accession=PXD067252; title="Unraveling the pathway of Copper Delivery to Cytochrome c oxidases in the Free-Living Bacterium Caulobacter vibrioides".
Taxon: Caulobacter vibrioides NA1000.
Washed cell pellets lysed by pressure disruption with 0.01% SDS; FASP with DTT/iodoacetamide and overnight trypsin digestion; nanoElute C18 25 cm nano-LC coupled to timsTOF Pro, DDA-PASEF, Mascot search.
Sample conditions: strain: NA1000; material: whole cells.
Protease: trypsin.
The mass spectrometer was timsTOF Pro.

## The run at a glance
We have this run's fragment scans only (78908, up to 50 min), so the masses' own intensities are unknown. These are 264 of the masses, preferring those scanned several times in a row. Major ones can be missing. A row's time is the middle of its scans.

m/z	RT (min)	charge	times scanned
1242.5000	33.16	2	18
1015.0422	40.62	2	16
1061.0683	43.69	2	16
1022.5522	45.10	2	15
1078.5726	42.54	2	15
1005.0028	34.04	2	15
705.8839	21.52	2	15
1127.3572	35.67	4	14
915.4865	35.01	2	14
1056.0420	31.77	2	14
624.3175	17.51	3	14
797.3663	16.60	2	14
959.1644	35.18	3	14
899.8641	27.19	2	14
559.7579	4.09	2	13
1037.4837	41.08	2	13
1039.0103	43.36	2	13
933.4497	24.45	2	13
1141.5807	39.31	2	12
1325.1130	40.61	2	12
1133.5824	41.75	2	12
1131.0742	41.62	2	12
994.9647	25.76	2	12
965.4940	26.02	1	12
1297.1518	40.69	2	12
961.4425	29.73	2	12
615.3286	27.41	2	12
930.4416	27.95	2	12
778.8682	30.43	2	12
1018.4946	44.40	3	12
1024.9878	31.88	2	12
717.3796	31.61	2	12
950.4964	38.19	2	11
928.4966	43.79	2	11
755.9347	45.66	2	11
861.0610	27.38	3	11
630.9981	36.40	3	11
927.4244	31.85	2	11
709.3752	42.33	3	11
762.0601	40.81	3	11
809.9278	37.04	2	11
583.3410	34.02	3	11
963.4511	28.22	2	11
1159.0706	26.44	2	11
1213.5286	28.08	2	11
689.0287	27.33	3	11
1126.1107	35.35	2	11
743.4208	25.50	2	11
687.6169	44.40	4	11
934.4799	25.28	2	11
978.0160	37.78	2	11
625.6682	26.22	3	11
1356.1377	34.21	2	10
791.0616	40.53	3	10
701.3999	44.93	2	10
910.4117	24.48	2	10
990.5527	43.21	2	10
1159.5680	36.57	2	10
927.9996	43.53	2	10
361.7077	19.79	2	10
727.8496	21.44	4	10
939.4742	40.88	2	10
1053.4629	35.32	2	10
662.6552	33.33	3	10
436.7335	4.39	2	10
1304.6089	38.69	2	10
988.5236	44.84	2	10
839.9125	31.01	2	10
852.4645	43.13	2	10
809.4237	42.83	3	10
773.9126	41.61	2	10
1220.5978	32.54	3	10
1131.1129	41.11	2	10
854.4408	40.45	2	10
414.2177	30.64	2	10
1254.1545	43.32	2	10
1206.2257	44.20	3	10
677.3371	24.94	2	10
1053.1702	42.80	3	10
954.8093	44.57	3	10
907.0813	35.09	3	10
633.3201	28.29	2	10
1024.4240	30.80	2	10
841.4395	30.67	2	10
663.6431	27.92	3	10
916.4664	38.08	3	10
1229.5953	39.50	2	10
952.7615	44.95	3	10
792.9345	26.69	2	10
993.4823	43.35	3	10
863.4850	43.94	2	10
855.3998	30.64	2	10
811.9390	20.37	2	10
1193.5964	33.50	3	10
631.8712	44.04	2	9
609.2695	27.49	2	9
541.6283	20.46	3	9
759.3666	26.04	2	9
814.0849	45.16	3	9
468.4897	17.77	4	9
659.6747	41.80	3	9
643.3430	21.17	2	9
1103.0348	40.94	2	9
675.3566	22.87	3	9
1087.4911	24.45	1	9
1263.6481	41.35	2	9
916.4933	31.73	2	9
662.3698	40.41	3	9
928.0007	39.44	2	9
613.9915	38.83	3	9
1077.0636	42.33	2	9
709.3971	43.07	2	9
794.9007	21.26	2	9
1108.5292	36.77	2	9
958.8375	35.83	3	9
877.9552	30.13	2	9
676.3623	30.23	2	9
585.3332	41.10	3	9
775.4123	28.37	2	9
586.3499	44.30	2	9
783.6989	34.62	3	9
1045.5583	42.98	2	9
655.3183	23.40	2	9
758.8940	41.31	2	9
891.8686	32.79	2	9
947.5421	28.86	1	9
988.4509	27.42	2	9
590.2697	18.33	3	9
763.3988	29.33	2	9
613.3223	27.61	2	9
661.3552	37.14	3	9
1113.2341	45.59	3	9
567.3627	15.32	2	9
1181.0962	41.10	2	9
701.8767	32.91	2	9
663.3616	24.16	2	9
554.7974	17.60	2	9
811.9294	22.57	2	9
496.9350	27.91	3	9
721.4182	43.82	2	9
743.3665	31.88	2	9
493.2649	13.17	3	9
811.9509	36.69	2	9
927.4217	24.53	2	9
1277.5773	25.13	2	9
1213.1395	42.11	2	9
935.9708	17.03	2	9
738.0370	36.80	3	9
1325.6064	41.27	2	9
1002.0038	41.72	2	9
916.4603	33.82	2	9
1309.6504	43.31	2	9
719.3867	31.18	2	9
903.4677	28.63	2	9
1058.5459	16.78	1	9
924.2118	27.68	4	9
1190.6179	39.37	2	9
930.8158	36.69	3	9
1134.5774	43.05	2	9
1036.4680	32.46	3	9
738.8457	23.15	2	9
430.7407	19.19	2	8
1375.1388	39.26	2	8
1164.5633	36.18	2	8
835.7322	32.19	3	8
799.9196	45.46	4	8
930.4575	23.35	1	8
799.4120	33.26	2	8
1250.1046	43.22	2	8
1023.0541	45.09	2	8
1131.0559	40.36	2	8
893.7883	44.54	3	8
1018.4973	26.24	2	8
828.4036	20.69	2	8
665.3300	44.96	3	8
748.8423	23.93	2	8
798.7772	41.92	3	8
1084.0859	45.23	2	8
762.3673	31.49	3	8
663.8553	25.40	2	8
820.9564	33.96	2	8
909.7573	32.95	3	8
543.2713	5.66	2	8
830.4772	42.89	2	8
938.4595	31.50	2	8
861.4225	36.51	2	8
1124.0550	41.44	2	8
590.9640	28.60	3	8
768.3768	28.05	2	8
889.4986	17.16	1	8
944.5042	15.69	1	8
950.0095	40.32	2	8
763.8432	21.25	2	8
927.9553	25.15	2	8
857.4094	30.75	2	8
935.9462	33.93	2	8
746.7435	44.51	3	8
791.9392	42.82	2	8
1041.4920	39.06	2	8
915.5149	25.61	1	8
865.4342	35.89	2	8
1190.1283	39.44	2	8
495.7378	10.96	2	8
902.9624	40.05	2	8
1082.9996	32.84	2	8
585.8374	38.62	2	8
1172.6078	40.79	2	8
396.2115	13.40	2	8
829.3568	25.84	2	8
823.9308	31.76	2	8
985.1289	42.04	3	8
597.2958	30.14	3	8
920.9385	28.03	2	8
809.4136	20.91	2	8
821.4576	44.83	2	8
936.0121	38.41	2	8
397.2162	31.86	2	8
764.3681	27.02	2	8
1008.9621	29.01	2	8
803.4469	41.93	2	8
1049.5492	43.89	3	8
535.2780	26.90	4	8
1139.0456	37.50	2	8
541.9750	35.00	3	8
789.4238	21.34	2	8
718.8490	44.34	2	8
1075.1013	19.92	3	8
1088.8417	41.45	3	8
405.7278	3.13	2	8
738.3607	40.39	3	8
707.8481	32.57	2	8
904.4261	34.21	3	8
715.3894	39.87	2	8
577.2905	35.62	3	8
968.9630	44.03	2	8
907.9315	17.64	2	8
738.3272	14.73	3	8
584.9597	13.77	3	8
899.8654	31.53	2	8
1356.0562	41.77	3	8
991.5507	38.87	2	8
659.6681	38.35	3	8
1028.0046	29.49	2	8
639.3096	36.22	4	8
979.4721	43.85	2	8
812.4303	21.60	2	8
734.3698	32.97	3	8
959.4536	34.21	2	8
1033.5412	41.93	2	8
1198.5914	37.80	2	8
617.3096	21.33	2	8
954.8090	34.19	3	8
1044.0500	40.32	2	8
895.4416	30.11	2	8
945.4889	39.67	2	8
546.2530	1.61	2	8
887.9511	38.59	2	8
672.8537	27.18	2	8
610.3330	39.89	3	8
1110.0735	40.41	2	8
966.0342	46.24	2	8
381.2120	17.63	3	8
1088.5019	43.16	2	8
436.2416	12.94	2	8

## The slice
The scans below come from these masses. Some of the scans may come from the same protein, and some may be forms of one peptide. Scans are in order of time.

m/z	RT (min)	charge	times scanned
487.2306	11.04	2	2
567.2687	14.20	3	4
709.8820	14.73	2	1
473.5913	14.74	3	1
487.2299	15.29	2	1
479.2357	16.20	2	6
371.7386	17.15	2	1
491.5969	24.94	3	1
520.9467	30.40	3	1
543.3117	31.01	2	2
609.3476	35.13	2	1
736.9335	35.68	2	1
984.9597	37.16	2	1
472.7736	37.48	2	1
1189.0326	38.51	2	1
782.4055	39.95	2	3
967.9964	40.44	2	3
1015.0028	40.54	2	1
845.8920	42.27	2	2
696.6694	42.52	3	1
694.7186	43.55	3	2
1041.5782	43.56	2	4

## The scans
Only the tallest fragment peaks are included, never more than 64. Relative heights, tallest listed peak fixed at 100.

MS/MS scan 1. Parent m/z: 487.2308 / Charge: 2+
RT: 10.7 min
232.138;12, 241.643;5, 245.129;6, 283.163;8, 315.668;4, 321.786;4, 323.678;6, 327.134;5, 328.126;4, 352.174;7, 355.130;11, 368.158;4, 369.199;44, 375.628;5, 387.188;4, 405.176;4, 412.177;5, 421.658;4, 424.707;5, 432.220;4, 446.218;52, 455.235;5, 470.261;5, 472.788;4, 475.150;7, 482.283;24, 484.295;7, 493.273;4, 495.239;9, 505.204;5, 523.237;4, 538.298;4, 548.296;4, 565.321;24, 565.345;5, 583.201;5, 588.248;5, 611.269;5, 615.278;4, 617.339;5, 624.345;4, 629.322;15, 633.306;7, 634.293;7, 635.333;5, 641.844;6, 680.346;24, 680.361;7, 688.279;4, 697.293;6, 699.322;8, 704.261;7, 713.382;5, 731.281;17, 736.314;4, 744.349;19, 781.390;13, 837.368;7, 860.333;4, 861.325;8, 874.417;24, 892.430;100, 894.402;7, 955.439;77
Best match: QTDM[Oxidation]LHGR (secure)
Protein: Phenylalanine-4-hydroxylase (phhA, Q9A7V7)
Peak annotations: y2 232.138, y3 369.199, y4 482.283, y4++ 241.643, y5 629.322, y6 744.349, y3-NH3 352.174, y5-CH4SO 565.321, y6-CH4SO 680.346, y7-CH4SO 781.390, b3-H2O 327.134, b4-NH3 475.150

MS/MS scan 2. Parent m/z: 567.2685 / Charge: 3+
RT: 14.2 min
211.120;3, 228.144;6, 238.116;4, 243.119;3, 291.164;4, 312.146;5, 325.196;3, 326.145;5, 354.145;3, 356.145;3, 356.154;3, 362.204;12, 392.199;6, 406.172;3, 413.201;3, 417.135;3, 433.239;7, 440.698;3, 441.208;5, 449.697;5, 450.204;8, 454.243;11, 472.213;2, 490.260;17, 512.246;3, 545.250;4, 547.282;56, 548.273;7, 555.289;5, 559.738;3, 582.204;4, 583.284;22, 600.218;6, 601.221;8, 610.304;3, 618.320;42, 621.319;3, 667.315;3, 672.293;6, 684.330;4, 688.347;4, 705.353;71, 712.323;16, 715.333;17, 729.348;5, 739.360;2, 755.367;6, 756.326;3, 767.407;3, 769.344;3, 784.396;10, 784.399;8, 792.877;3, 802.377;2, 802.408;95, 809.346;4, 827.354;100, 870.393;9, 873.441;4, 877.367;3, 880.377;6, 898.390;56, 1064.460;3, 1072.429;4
Best match: ARPEEEDAPSAGGAAGSK (secure)
Protein: Two-component response regulator chvI (chvI, A0A0H3C437)
Peak annotations: y3 291.164, y4 362.204, y5 433.239, y6 490.260, y7 547.282, y8 618.320, y9 705.353, y10 802.408, y11 873.441, b2 228.144, b3 325.196, b4 454.243, b5 583.284, b6 712.323, b7 827.354, b8 898.390, b8++ 449.697, y10-H2O 784.396, b2-NH3 211.120, b7-H2O 809.346, b8-H2O 880.377, b8-H2O++ 440.698, b10-H2O 1064.460, a5 555.289, a6 684.330, a8 870.393, internal PEE 356.145, internal PSAGGA 441.208, internal RPEE 512.246, internal PEEED 600.218

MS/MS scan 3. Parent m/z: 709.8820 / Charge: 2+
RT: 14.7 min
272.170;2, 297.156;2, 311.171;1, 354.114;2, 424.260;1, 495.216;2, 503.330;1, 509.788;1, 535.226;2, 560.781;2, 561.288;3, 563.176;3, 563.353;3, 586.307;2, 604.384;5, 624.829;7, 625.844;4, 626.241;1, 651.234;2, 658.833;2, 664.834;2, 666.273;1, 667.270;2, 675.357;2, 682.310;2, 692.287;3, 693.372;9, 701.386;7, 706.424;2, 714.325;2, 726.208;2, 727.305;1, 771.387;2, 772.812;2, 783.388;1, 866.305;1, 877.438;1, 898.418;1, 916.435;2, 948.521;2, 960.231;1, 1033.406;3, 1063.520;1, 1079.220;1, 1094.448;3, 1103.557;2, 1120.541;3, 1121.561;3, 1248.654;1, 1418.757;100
Best match: GLKGDNETTSLKR (probable)
Protein: ATP-dependent DNA helicase (CA606_03285, A0A290MW71)
Peak annotations: y4 503.330, y5 604.384, y10++ 560.781, y11 1248.654, y11++ 624.829, b9 916.435, b9-H2O 898.418, precursor 1418.757, y10++ 13C 561.288

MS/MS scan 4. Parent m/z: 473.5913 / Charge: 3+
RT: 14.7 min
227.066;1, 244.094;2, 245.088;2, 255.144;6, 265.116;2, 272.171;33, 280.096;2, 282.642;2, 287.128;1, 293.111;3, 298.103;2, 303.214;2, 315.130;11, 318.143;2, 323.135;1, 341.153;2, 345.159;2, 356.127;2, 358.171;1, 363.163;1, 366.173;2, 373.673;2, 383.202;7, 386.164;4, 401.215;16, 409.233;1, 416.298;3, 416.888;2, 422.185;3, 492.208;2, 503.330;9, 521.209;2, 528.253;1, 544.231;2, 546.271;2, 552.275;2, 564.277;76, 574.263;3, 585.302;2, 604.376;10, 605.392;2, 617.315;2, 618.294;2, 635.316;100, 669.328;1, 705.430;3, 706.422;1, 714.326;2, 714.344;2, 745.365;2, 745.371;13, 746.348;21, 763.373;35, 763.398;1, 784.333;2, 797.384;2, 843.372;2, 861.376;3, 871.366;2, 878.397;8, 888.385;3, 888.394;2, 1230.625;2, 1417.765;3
Best match: GLKGDNETTSLKR (probable)
Protein: ATP-dependent DNA helicase (CA606_03285, A0A290MW71)
Peak annotations: y2 303.214, y3 416.298, y4 503.330, y5 604.376, y6 705.430, y11+++ 416.888, b6 585.302, b7 714.344, y10-NH3++ 552.275, b8-H2O 797.384

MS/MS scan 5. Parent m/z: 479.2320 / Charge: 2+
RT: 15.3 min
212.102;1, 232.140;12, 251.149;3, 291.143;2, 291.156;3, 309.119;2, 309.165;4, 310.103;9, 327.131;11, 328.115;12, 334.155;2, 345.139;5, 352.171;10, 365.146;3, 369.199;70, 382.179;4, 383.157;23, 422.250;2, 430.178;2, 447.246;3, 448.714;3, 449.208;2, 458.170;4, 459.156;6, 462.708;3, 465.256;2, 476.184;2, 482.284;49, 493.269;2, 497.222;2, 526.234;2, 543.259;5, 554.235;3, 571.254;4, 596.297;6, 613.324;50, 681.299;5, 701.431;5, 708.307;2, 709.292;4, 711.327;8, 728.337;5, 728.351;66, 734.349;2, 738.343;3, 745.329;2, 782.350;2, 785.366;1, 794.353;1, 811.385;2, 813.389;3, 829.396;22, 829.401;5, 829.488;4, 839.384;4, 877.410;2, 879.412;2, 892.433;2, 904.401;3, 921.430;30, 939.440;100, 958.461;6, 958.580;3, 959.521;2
Compared with scan 1, the neutral mass is about 16.00 Da lighter. The peaks in common include scan 1's y2, y3 and y4. Shifted by that mass: scan 1's y5 to 613.324, y6 to 728.351.
Best match: QTDMLHGR (secure)
Protein: Phenylalanine-4-hydroxylase (phhA, Q9A7V7)
Peak annotations: y2 232.140, y3 369.199, y4 482.284, y5 613.324, y6 728.351, y7 829.396, b3 345.139, b4 476.184, y3-NH3 352.171, y4-NH3 465.256, y5-NH3 596.297, y6-NH3 711.327, y7-H2O 811.385, b2-H2O 212.102, b3-H2O 327.131, b3-NH3 328.115, b4-H2O 458.170, b4-NH3 459.156, b5-H2O 571.254, b6-H2O 708.307, b6-NH3 709.292, internal LH 251.149

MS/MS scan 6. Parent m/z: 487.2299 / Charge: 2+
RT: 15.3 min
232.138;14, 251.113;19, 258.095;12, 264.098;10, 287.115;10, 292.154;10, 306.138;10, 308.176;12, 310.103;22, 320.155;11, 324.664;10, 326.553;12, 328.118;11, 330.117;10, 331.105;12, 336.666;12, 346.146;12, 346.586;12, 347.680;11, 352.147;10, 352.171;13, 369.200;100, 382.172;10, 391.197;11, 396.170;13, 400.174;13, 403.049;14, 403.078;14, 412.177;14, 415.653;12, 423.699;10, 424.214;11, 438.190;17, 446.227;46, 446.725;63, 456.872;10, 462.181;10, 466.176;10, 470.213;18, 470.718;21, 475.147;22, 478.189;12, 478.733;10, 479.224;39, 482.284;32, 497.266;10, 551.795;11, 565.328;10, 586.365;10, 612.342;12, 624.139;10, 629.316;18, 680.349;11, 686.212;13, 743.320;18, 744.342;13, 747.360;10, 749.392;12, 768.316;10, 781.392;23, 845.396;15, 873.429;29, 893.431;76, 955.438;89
Same precursor as scan 1, but 5 min later. Shared peaks include that scan's y2, y3, y4, y5 and y6.
Best match: QTDM[Oxidation]LHGR (secure)
Protein: Phenylalanine-4-hydroxylase (phhA, Q9A7V7)
Peak annotations: y2 232.138, y3 369.200, y4 482.284, y5 629.316, y6 744.342, y7 845.396, b7++ 400.174, y3-NH3 352.171, y6-CH4SO 680.349, y7-CH4SO 781.392, b3-NH3 328.118, b4-NH3 475.147

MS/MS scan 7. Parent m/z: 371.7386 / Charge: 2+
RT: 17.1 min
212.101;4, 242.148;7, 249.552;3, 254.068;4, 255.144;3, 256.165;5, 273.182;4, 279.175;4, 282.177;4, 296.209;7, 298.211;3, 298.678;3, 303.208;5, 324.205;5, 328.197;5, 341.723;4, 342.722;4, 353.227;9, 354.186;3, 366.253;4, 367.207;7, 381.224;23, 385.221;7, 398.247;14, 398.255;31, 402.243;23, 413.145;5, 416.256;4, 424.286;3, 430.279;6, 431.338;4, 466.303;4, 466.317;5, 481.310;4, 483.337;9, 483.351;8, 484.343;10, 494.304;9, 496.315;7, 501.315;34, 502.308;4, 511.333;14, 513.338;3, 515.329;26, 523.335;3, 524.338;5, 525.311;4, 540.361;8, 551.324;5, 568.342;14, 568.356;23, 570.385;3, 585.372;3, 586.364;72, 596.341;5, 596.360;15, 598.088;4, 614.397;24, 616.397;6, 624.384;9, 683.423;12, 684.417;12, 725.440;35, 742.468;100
Best match: RALGLGR (secure)
Protein: Phenylalanine-4-hydroxylase (phhA, Q9A7V7)
Peak annotations: y4 402.243, y5 515.329, y6 586.364, b4 398.247, b5 511.333, b6 568.356, y3-NH3 328.197, y4-NH3 385.221, b3-NH3 324.205, b4-NH3 381.224, b5-NH3 494.304, b6-NH3 551.324, a5 483.337, a6 540.361, precursor 742.468, internal ALG 242.148

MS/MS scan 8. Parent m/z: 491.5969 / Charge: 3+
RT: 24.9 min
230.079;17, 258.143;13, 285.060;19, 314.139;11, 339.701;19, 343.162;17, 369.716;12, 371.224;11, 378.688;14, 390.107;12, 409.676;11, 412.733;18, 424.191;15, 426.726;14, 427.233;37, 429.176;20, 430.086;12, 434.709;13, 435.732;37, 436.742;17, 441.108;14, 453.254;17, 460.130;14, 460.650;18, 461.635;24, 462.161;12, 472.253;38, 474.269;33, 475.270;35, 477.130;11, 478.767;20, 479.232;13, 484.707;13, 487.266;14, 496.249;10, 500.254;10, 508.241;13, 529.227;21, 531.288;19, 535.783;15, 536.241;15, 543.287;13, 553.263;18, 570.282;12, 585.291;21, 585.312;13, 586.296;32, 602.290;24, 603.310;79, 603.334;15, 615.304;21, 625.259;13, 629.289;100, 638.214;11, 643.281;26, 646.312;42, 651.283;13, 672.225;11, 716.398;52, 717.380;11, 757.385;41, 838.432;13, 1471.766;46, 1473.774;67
Best match: DREVEKIEALDR (secure)
Protein: Two-component response regulator kdpE (kdpE, A0A0H3C8M3)
Peak annotations: y4 474.269, y5 603.310, y6 716.398, y8++ 487.266, y11+++ 453.254, b4 500.254, b5 629.289, b6 757.385, b7++ 435.732, b9++ 535.783, y5-H2O 585.291, b7-H2O++ 426.726, a4 472.253

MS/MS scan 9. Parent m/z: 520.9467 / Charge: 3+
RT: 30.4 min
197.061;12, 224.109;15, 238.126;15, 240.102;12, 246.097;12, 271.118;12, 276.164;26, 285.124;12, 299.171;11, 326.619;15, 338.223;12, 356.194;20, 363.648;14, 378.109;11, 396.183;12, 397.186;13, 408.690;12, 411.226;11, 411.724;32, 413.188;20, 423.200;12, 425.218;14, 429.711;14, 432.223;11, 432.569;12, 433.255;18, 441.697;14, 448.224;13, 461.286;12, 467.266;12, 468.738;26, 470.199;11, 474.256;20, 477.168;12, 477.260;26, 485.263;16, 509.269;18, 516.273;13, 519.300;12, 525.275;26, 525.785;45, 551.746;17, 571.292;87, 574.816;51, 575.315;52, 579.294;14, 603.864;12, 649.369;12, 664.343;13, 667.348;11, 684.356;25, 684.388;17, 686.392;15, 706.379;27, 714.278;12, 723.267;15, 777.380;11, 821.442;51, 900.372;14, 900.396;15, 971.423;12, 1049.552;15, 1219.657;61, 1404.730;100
Best match: GVGQAVLDHLSTHAR (secure)
Protein: IAA acetyltransferase (CCNA_02074, A0A0H3C9G2)
Peak annotations: y5 571.292, y6 684.388, y7 821.442, y7++ 411.226, y8++ 468.738, y9 1049.552, y9++ 525.275, y10++ 574.816, y11 1219.657, y13 1404.730, y6-NH3 667.348, y9-H2O++ 516.273, b5-NH3 396.183, internal QAV 299.171, internal VGQA 356.194, internal STHA 397.186, y10++ 13C 575.315

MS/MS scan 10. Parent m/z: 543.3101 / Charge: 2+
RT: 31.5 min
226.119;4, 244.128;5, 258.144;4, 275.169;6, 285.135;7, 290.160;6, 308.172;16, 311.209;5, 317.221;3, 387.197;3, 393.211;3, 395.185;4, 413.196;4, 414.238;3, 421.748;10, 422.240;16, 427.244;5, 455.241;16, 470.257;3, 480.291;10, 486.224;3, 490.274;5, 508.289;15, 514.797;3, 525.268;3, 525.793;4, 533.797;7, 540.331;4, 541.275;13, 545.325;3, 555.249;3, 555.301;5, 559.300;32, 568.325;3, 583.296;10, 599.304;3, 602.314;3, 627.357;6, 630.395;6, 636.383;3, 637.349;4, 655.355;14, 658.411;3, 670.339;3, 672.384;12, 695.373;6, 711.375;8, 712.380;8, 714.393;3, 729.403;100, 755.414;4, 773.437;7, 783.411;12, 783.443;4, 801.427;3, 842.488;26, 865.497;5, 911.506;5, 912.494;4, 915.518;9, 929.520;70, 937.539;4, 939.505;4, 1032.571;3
Best match: GVSIGLHFQK (secure)
Protein: AIM24 family protein (CCNA_01172, A0A0H3C5S8)
Peak annotations: y2 275.169, y3 422.240, y4 559.300, y5 672.384, y6 729.403, y7 842.488, y7++ 421.748, y8 929.520, y9++ 514.797, b3 244.128, b5 414.238, b9 939.505, b9++ 470.257, y2-NH3 258.144, y5-NH3 655.355, y6-NH3 712.380, y8-H2O 911.506, y8-NH3 912.494, b3-H2O 226.119, internal HF 285.135, internal GLH 308.172, internal HFQ 413.196, internal GLHF 455.241

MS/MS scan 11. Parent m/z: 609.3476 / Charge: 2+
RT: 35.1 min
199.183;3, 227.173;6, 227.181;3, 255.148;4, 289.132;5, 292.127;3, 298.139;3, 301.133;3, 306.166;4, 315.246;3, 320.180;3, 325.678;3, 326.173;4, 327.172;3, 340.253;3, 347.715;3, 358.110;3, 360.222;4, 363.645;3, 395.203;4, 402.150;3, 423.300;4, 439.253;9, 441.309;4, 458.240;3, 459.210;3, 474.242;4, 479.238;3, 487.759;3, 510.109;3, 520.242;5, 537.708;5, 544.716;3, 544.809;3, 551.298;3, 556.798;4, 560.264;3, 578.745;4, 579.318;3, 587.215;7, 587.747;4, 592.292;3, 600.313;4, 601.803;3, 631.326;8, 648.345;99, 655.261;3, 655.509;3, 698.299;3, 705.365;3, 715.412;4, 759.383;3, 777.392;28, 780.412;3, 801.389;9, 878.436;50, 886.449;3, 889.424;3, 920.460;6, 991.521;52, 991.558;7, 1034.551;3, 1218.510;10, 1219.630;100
Best match: LILTEPGVGYR (secure)
Protein: Two-component response regulator kdpE (kdpE, A0A0H3C8M3)
Peak annotations: y3 395.203, y5 551.298, y6 648.345, y7 777.392, y8 878.436, y9 991.521, b2 227.173, b4 441.309, y6-NH3 631.326, y7-H2O 759.383, y9-NH3++ 487.759, b4-H2O 423.300, a2 199.183

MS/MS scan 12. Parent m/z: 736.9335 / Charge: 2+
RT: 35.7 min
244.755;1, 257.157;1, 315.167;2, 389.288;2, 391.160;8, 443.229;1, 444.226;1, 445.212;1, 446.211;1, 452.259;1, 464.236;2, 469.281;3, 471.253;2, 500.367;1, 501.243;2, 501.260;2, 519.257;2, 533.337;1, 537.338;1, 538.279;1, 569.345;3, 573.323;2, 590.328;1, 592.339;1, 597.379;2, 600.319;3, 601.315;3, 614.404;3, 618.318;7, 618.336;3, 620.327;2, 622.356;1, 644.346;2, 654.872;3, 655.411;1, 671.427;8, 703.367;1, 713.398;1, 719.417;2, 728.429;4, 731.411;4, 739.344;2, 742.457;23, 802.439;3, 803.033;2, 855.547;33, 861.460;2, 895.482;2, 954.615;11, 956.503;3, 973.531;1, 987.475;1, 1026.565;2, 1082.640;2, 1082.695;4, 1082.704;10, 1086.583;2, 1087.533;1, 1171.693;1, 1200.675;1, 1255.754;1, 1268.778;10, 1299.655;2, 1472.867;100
Best match: FGGEKVLAGNILVR (secure)
Protein: Large ribosomal subunit protein bL27 (rpmA, B8GYX1)
Peak annotations: y5 614.404, y6 671.427, y7 742.457, y8 855.547, y9 954.615, y10 1082.704, y12 1268.778, b4 391.160, b5 519.257, b6 618.318, b7 731.411, b8 802.439, b11 1086.583, y2-NH3 257.157, y5-NH3 597.379, y10-NH3++ 533.337, b5-H2O 501.243, b6-H2O 600.319, b7-H2O 713.398, a6 590.328, precursor-NH3++ 728.429, precursor 1472.867, internal GEK 315.167

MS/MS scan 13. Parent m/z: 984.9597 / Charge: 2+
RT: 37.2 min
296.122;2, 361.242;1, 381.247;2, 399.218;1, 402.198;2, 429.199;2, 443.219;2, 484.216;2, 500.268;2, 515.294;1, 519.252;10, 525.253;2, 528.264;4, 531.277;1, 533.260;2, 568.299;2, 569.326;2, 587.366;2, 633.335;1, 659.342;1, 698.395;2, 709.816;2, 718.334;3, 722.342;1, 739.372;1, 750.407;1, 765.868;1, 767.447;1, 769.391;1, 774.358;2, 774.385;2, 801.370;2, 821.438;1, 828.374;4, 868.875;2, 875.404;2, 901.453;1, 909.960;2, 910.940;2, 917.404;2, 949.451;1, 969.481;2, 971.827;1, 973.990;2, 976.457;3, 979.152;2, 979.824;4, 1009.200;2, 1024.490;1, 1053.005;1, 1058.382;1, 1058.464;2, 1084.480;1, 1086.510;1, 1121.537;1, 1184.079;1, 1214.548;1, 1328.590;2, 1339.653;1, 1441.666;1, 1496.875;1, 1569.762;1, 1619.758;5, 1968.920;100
Best match: ALEDVLDEDAEHLGASER (probable)
Protein: ATP-dependent DNA helicase (CA606_03285, A0A290MW71)
Peak annotations: y5 519.252, y7 769.391, y9 969.481, y10 1084.480, y12 1328.590, y13 1441.666, y15++ 828.374, y17++ 949.451, b4 429.199, b5 528.264, precursor-NH3++ 976.457, precursor 1968.920

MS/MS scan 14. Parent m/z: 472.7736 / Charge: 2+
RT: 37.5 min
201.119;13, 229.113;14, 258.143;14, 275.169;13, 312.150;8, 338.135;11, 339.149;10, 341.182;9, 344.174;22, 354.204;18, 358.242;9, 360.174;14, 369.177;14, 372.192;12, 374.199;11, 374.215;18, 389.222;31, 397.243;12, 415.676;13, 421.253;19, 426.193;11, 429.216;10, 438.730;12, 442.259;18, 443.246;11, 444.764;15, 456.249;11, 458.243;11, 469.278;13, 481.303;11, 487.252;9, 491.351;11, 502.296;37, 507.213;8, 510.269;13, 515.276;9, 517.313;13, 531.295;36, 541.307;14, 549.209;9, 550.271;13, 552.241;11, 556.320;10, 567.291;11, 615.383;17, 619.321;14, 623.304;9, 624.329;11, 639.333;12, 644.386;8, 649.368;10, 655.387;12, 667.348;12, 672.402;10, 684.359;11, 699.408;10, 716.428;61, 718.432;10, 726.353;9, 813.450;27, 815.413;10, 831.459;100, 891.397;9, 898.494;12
Best match: unassigned

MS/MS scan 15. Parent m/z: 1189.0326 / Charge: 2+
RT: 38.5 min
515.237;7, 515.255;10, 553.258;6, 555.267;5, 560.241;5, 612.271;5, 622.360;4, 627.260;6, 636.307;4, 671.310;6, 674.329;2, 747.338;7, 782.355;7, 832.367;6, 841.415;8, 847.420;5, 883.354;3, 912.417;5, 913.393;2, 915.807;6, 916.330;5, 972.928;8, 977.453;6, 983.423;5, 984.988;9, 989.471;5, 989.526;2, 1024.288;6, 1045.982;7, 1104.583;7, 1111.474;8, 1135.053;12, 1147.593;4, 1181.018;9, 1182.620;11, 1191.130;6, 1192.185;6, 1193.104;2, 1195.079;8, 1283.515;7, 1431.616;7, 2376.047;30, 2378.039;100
Best match: DATVQMTTVFGDGAADQGGGFM[Oxidation]GK (probable)
Protein: AIM24 family protein (CCNA_01172, A0A0H3C5S8)
Peak annotations: y5 555.267, y6 612.271, y10 983.423, y12 1111.474, y14 1283.515, b5 515.255, b7 747.338

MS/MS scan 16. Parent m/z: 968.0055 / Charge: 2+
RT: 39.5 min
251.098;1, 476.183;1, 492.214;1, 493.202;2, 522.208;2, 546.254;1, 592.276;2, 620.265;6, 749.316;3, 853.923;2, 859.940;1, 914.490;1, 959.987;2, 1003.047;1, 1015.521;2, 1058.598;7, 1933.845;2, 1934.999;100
Best match: GANDYVEKPFGVGELLAR (uncertain)
Protein: Two-component response regulator kdpE (kdpE, A0A0H3C8M3), if the peptide is right
Peak annotations: y10 1058.598, b6 620.265, b7 749.316, a6 592.276, precursor 1934.999

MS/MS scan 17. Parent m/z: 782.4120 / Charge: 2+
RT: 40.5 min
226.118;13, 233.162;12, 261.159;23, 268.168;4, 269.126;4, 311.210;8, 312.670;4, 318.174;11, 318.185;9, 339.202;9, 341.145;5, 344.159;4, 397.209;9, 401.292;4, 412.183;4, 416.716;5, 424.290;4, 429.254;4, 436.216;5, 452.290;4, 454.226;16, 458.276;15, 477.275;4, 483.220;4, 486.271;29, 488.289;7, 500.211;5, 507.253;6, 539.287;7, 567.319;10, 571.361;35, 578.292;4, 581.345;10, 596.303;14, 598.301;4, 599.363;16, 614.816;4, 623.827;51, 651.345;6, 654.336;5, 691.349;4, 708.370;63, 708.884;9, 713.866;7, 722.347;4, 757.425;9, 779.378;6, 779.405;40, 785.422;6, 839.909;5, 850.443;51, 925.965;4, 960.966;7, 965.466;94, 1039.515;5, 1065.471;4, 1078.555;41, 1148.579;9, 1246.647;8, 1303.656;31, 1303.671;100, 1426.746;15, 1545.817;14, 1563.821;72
Best match: FLGPALDAAGYEALR (secure)
Protein: Two-component response regulator kdpE (kdpE, A0A0H3C8M3)
Peak annotations: y4 488.289, y5 651.345, y6 708.370, y7 779.405, y8 850.443, y9 965.466, y10 1078.555, y12 1246.647, y12++ 623.827, y13 1303.671, y14++ 708.884, b2 261.159, b3 318.185, b5 486.271, b6 599.363, b8 785.422, y6-NH3 691.349, y8-H2O++ 416.716, y12-H2O++ 614.816, b6-H2O 581.345, a2 233.162, a5 458.276, a6 571.361, a8 757.425, precursor 1563.821, internal GPA 226.118, internal LGP 268.168, internal LGPA 339.202, internal PALD 397.209, internal PALDAA 539.287

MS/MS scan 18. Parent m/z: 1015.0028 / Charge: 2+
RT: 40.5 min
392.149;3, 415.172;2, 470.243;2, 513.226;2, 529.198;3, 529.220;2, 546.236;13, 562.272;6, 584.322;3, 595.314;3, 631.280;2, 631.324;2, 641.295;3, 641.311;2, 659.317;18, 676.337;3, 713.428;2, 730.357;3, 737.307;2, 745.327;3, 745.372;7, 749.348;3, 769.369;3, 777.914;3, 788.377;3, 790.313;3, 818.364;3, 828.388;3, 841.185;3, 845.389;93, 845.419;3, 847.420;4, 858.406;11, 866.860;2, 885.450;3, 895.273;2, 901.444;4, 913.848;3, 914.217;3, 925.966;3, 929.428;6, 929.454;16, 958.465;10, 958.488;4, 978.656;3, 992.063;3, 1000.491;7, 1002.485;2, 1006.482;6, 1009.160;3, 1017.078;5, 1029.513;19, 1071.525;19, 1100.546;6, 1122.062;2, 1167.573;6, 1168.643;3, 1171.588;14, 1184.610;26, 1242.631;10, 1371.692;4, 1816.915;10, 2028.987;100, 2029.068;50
Best match: GAMSQAIQAAAALPGEGWSGR (secure)
Protein: ATP-dependent DNA helicase (CA606_03285, A0A290MW71)
Peak annotations: y5 562.272, y8 845.389, y9 958.465, y10 1029.513, y11 1100.546, y12 1171.588, y13 1242.631, y16++ 777.914, y18++ 885.450, b6 546.236, b7 659.317, b9 858.406, b10 929.454, b11 1000.491, b12 1071.525, b13 1184.610, b7-H2O 641.311, b8-H2O 769.369, b13-NH3 1167.573, a7 631.324, precursor-NH3++ 1006.482, precursor 2028.987

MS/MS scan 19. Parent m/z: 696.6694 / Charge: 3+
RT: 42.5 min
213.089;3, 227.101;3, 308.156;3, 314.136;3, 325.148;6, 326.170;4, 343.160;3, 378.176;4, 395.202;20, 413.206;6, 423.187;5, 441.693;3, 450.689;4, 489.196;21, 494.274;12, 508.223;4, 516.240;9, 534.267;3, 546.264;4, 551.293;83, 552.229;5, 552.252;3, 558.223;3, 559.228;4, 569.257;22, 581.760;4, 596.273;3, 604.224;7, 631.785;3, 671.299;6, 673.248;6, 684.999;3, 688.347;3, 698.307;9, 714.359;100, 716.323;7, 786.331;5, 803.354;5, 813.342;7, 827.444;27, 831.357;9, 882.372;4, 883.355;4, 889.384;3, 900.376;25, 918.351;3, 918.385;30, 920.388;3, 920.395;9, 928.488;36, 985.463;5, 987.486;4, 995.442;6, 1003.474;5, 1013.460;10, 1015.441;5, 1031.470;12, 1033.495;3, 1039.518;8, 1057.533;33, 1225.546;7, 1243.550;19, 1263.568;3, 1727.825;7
Best match: QVDPEFDSIETLYGVGYR (secure)
Protein: Two-component response regulator chvI (chvI, A0A0H3C437)
Peak annotations: y3 395.202, y4 494.274, y5 551.293, y6 714.359, y7 827.444, y8 928.488, y9 1057.533, b3 343.160, b5 569.257, b6 716.323, b7 831.357, b8 918.385, b9 1031.470, y3-NH3 378.176, y5-NH3 534.267, y9-H2O 1039.518, y15-H2O 1727.825, b3-H2O 325.148, b4-NH3 423.187, b5-NH3 552.229, b6-H2O 698.307, b7-H2O 813.342, b8-H2O 900.376, b9-H2O 1013.460, b11-H2O 1243.550, a7 803.354, a9 1003.474, internal DP 213.089, internal PE 227.101, internal DPEF 489.196

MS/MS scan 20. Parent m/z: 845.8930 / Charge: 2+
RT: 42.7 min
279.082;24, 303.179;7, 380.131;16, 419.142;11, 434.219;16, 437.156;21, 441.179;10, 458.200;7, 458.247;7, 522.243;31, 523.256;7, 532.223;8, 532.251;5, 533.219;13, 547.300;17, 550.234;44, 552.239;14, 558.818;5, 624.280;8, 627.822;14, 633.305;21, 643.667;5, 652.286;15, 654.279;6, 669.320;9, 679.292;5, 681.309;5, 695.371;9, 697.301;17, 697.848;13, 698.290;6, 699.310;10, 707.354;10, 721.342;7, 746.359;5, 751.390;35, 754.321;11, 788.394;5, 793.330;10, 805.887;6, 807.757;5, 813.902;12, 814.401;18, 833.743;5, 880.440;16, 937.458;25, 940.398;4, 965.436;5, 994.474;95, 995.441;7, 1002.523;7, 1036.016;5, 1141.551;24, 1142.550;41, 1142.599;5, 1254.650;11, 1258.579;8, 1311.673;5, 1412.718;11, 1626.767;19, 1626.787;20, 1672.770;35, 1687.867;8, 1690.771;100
Best match: M[Oxidation]MTGLFGGEGFIMQR (probable); else MM[Oxidation]TGLFGGEGFIMQR (outside chance)
Protein: AIM24 family protein (CCNA_01172, A0A0H3C5S8)
Peak annotations (first sequence): y2 303.179, y3 434.219, y4 547.300, y6 751.390, y7 880.440, y8 937.458, y9 994.474, y10 1141.551, y11 1254.650, y11++ 627.822, y12 1311.673, y13 1412.718, b2 279.082, b3 380.131, b4 437.156, b5 550.234, b6 697.301, b7 754.321, b9 940.398, y13-H2O++ 697.848, b4-H2O 419.142, b5-H2O 532.223, b6-CH4SO 633.305, b6-H2O 679.292, b8-H2O 793.330, a5 522.243, precursor 1690.771

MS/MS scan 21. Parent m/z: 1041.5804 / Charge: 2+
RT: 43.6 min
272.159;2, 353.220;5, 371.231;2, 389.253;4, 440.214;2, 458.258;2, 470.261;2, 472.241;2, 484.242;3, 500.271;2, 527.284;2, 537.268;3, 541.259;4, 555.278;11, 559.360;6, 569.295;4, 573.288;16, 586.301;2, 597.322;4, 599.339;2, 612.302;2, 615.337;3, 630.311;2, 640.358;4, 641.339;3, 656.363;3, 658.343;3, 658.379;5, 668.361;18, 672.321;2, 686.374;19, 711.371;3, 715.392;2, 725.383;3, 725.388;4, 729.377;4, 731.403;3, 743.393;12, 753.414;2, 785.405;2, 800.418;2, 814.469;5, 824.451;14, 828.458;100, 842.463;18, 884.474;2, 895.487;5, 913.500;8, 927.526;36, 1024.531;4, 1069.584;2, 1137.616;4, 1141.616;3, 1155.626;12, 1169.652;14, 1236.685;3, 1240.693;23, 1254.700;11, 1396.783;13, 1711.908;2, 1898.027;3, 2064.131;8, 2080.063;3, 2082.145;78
Best match: LASVSDIGVAEIVPGDAVLTR (secure)
Protein: Phenylalanine-4-hydroxylase (phhA, Q9A7V7)
Peak annotations: y3 389.253, y5 559.360, y7 731.403, y8 828.458, y9 927.526, y11 1169.652, y12 1240.693, y14 1396.783, y17 1711.908, y19 1898.027, b3 272.159, b4 371.231, b5 458.258, b6 573.288, b7 686.374, b8 743.393, b9 842.463, b10 913.500, b12 1155.626, b13 1254.700, b4-H2O 353.220, b6-H2O 555.278, b7-H2O 668.361, b8-H2O 725.383, b9-H2O 824.451, b10-H2O 895.487, b11-H2O 1024.531, b12-H2O 1137.616, b13-H2O 1236.685, a7 658.379, a9 814.469, precursor 2082.145, internal PGDAV 440.214

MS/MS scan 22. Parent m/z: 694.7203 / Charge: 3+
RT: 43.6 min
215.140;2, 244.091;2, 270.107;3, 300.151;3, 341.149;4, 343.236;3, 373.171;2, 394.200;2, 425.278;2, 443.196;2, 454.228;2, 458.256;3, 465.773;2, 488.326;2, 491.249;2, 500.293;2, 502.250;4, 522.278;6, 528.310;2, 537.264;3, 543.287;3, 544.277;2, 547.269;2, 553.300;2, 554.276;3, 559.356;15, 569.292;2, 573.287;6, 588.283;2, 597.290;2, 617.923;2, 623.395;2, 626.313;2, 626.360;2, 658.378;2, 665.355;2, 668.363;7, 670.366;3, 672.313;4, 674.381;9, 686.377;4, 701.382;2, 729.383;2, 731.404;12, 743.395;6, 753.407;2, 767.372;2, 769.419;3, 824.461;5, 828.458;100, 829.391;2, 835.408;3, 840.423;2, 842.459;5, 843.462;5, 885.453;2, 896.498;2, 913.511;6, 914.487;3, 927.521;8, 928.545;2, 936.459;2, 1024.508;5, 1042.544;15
Same neutral mass as scan 21, in a different charge state and at about the same time. Shared peaks include scan 21's b7, b8, b9, b10, y5, y7, y8 and y9.
Best match: LASVSDIGVAEIVPGDAVLTR (secure)
Protein: Phenylalanine-4-hydroxylase (phhA, Q9A7V7)
Peak annotations: y4 488.326, y5 559.356, y6 674.381, y7 731.404, y8 828.458, y9 927.521, b5 458.256, b6 573.287, b7 686.377, b8 743.395, b9 842.459, b10 913.511, b11 1042.544, b7-H2O 668.363, b9-H2O 824.461, a7 658.378, internal LT 215.140, internal GDA 244.091, internal PGD 270.107, internal PGDA 341.149, internal SDIG 373.171, internal PGDAVL 553.300, b9 13C 843.462

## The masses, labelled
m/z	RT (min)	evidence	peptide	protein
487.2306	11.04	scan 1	QTDM[Oxidation]LHGR	phhA
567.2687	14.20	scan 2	ARPEEEDAPSAGGAAGSK	chvI
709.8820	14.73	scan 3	GLKGDNETTSLKR	ATP-dependent DNA helicase (A0A290MW71)
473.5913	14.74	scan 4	GLKGDNETTSLKR	ATP-dependent DNA helicase (A0A290MW71)
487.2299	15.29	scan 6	QTDM[Oxidation]LHGR	phhA
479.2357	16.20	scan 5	QTDMLHGR	phhA
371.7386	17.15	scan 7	RALGLGR	phhA
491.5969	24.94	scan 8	DREVEKIEALDR	kdpE
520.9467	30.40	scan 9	GVGQAVLDHLSTHAR	IAA acetyltransferase (A0A0H3C9G2)
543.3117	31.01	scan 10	GVSIGLHFQK	AIM24 family protein (A0A0H3C5S8)
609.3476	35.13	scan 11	LILTEPGVGYR	kdpE
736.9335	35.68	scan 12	FGGEKVLAGNILVR	rpmA
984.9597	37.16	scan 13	ALEDVLDEDAEHLGASER	ATP-dependent DNA helicase (A0A290MW71)
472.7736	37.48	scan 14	no label	-
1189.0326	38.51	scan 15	DATVQMTTVFGDGAADQGGGFM[Oxidation]GK	AIM24 family protein (A0A0H3C5S8)
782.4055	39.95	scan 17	FLGPALDAAGYEALR	kdpE
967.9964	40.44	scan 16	GANDYVEKPFGVGELLAR (uncertain)	kdpE, if the peptide is right
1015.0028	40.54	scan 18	GAMSQAIQAAAALPGEGWSGR	ATP-dependent DNA helicase (A0A290MW71)
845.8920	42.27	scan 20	M[Oxidation]MTGLFGGEGFIMQR (site uncertain)	AIM24 family protein (A0A0H3C5S8)
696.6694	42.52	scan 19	QVDPEFDSIETLYGVGYR	chvI
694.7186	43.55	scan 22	LASVSDIGVAEIVPGDAVLTR	phhA
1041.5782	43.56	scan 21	LASVSDIGVAEIVPGDAVLTR	phhA

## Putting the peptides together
- Scans 1, 5, 6, 7, 21 and 22: 3 peptides of Phenylalanine-4-hydroxylase (phhA, Q9A7V7). These scans cover residues 42-49, 156-162 and 256-276 of its 294 residues.
- Scans 2 and 19: 2 peptides of Two-component response regulator chvI (chvI, A0A0H3C437). These scans cover residues 119-136 and 214-231 of its 235 residues.
- Scans 3, 4, 13 and 18: 3 peptides of ATP-dependent DNA helicase (CA606_03285, A0A290MW71). These scans cover residues 428-440, 502-522 and 596-613 of its 940 residues.
- Scans 8, 11 and 17: 3 peptides of Two-component response regulator kdpE (kdpE, A0A0H3C8M3). These scans cover residues 20-34, 86-97 and 216-226 of its 232 residues. Scan 16 may belong here too.
- Scans 10, 15 and 20: 3 peptides of AIM24 family protein (CCNA_01172, A0A0H3C5S8). These scans cover residues 56-79, 143-152 and 154-168 of its 280 residues.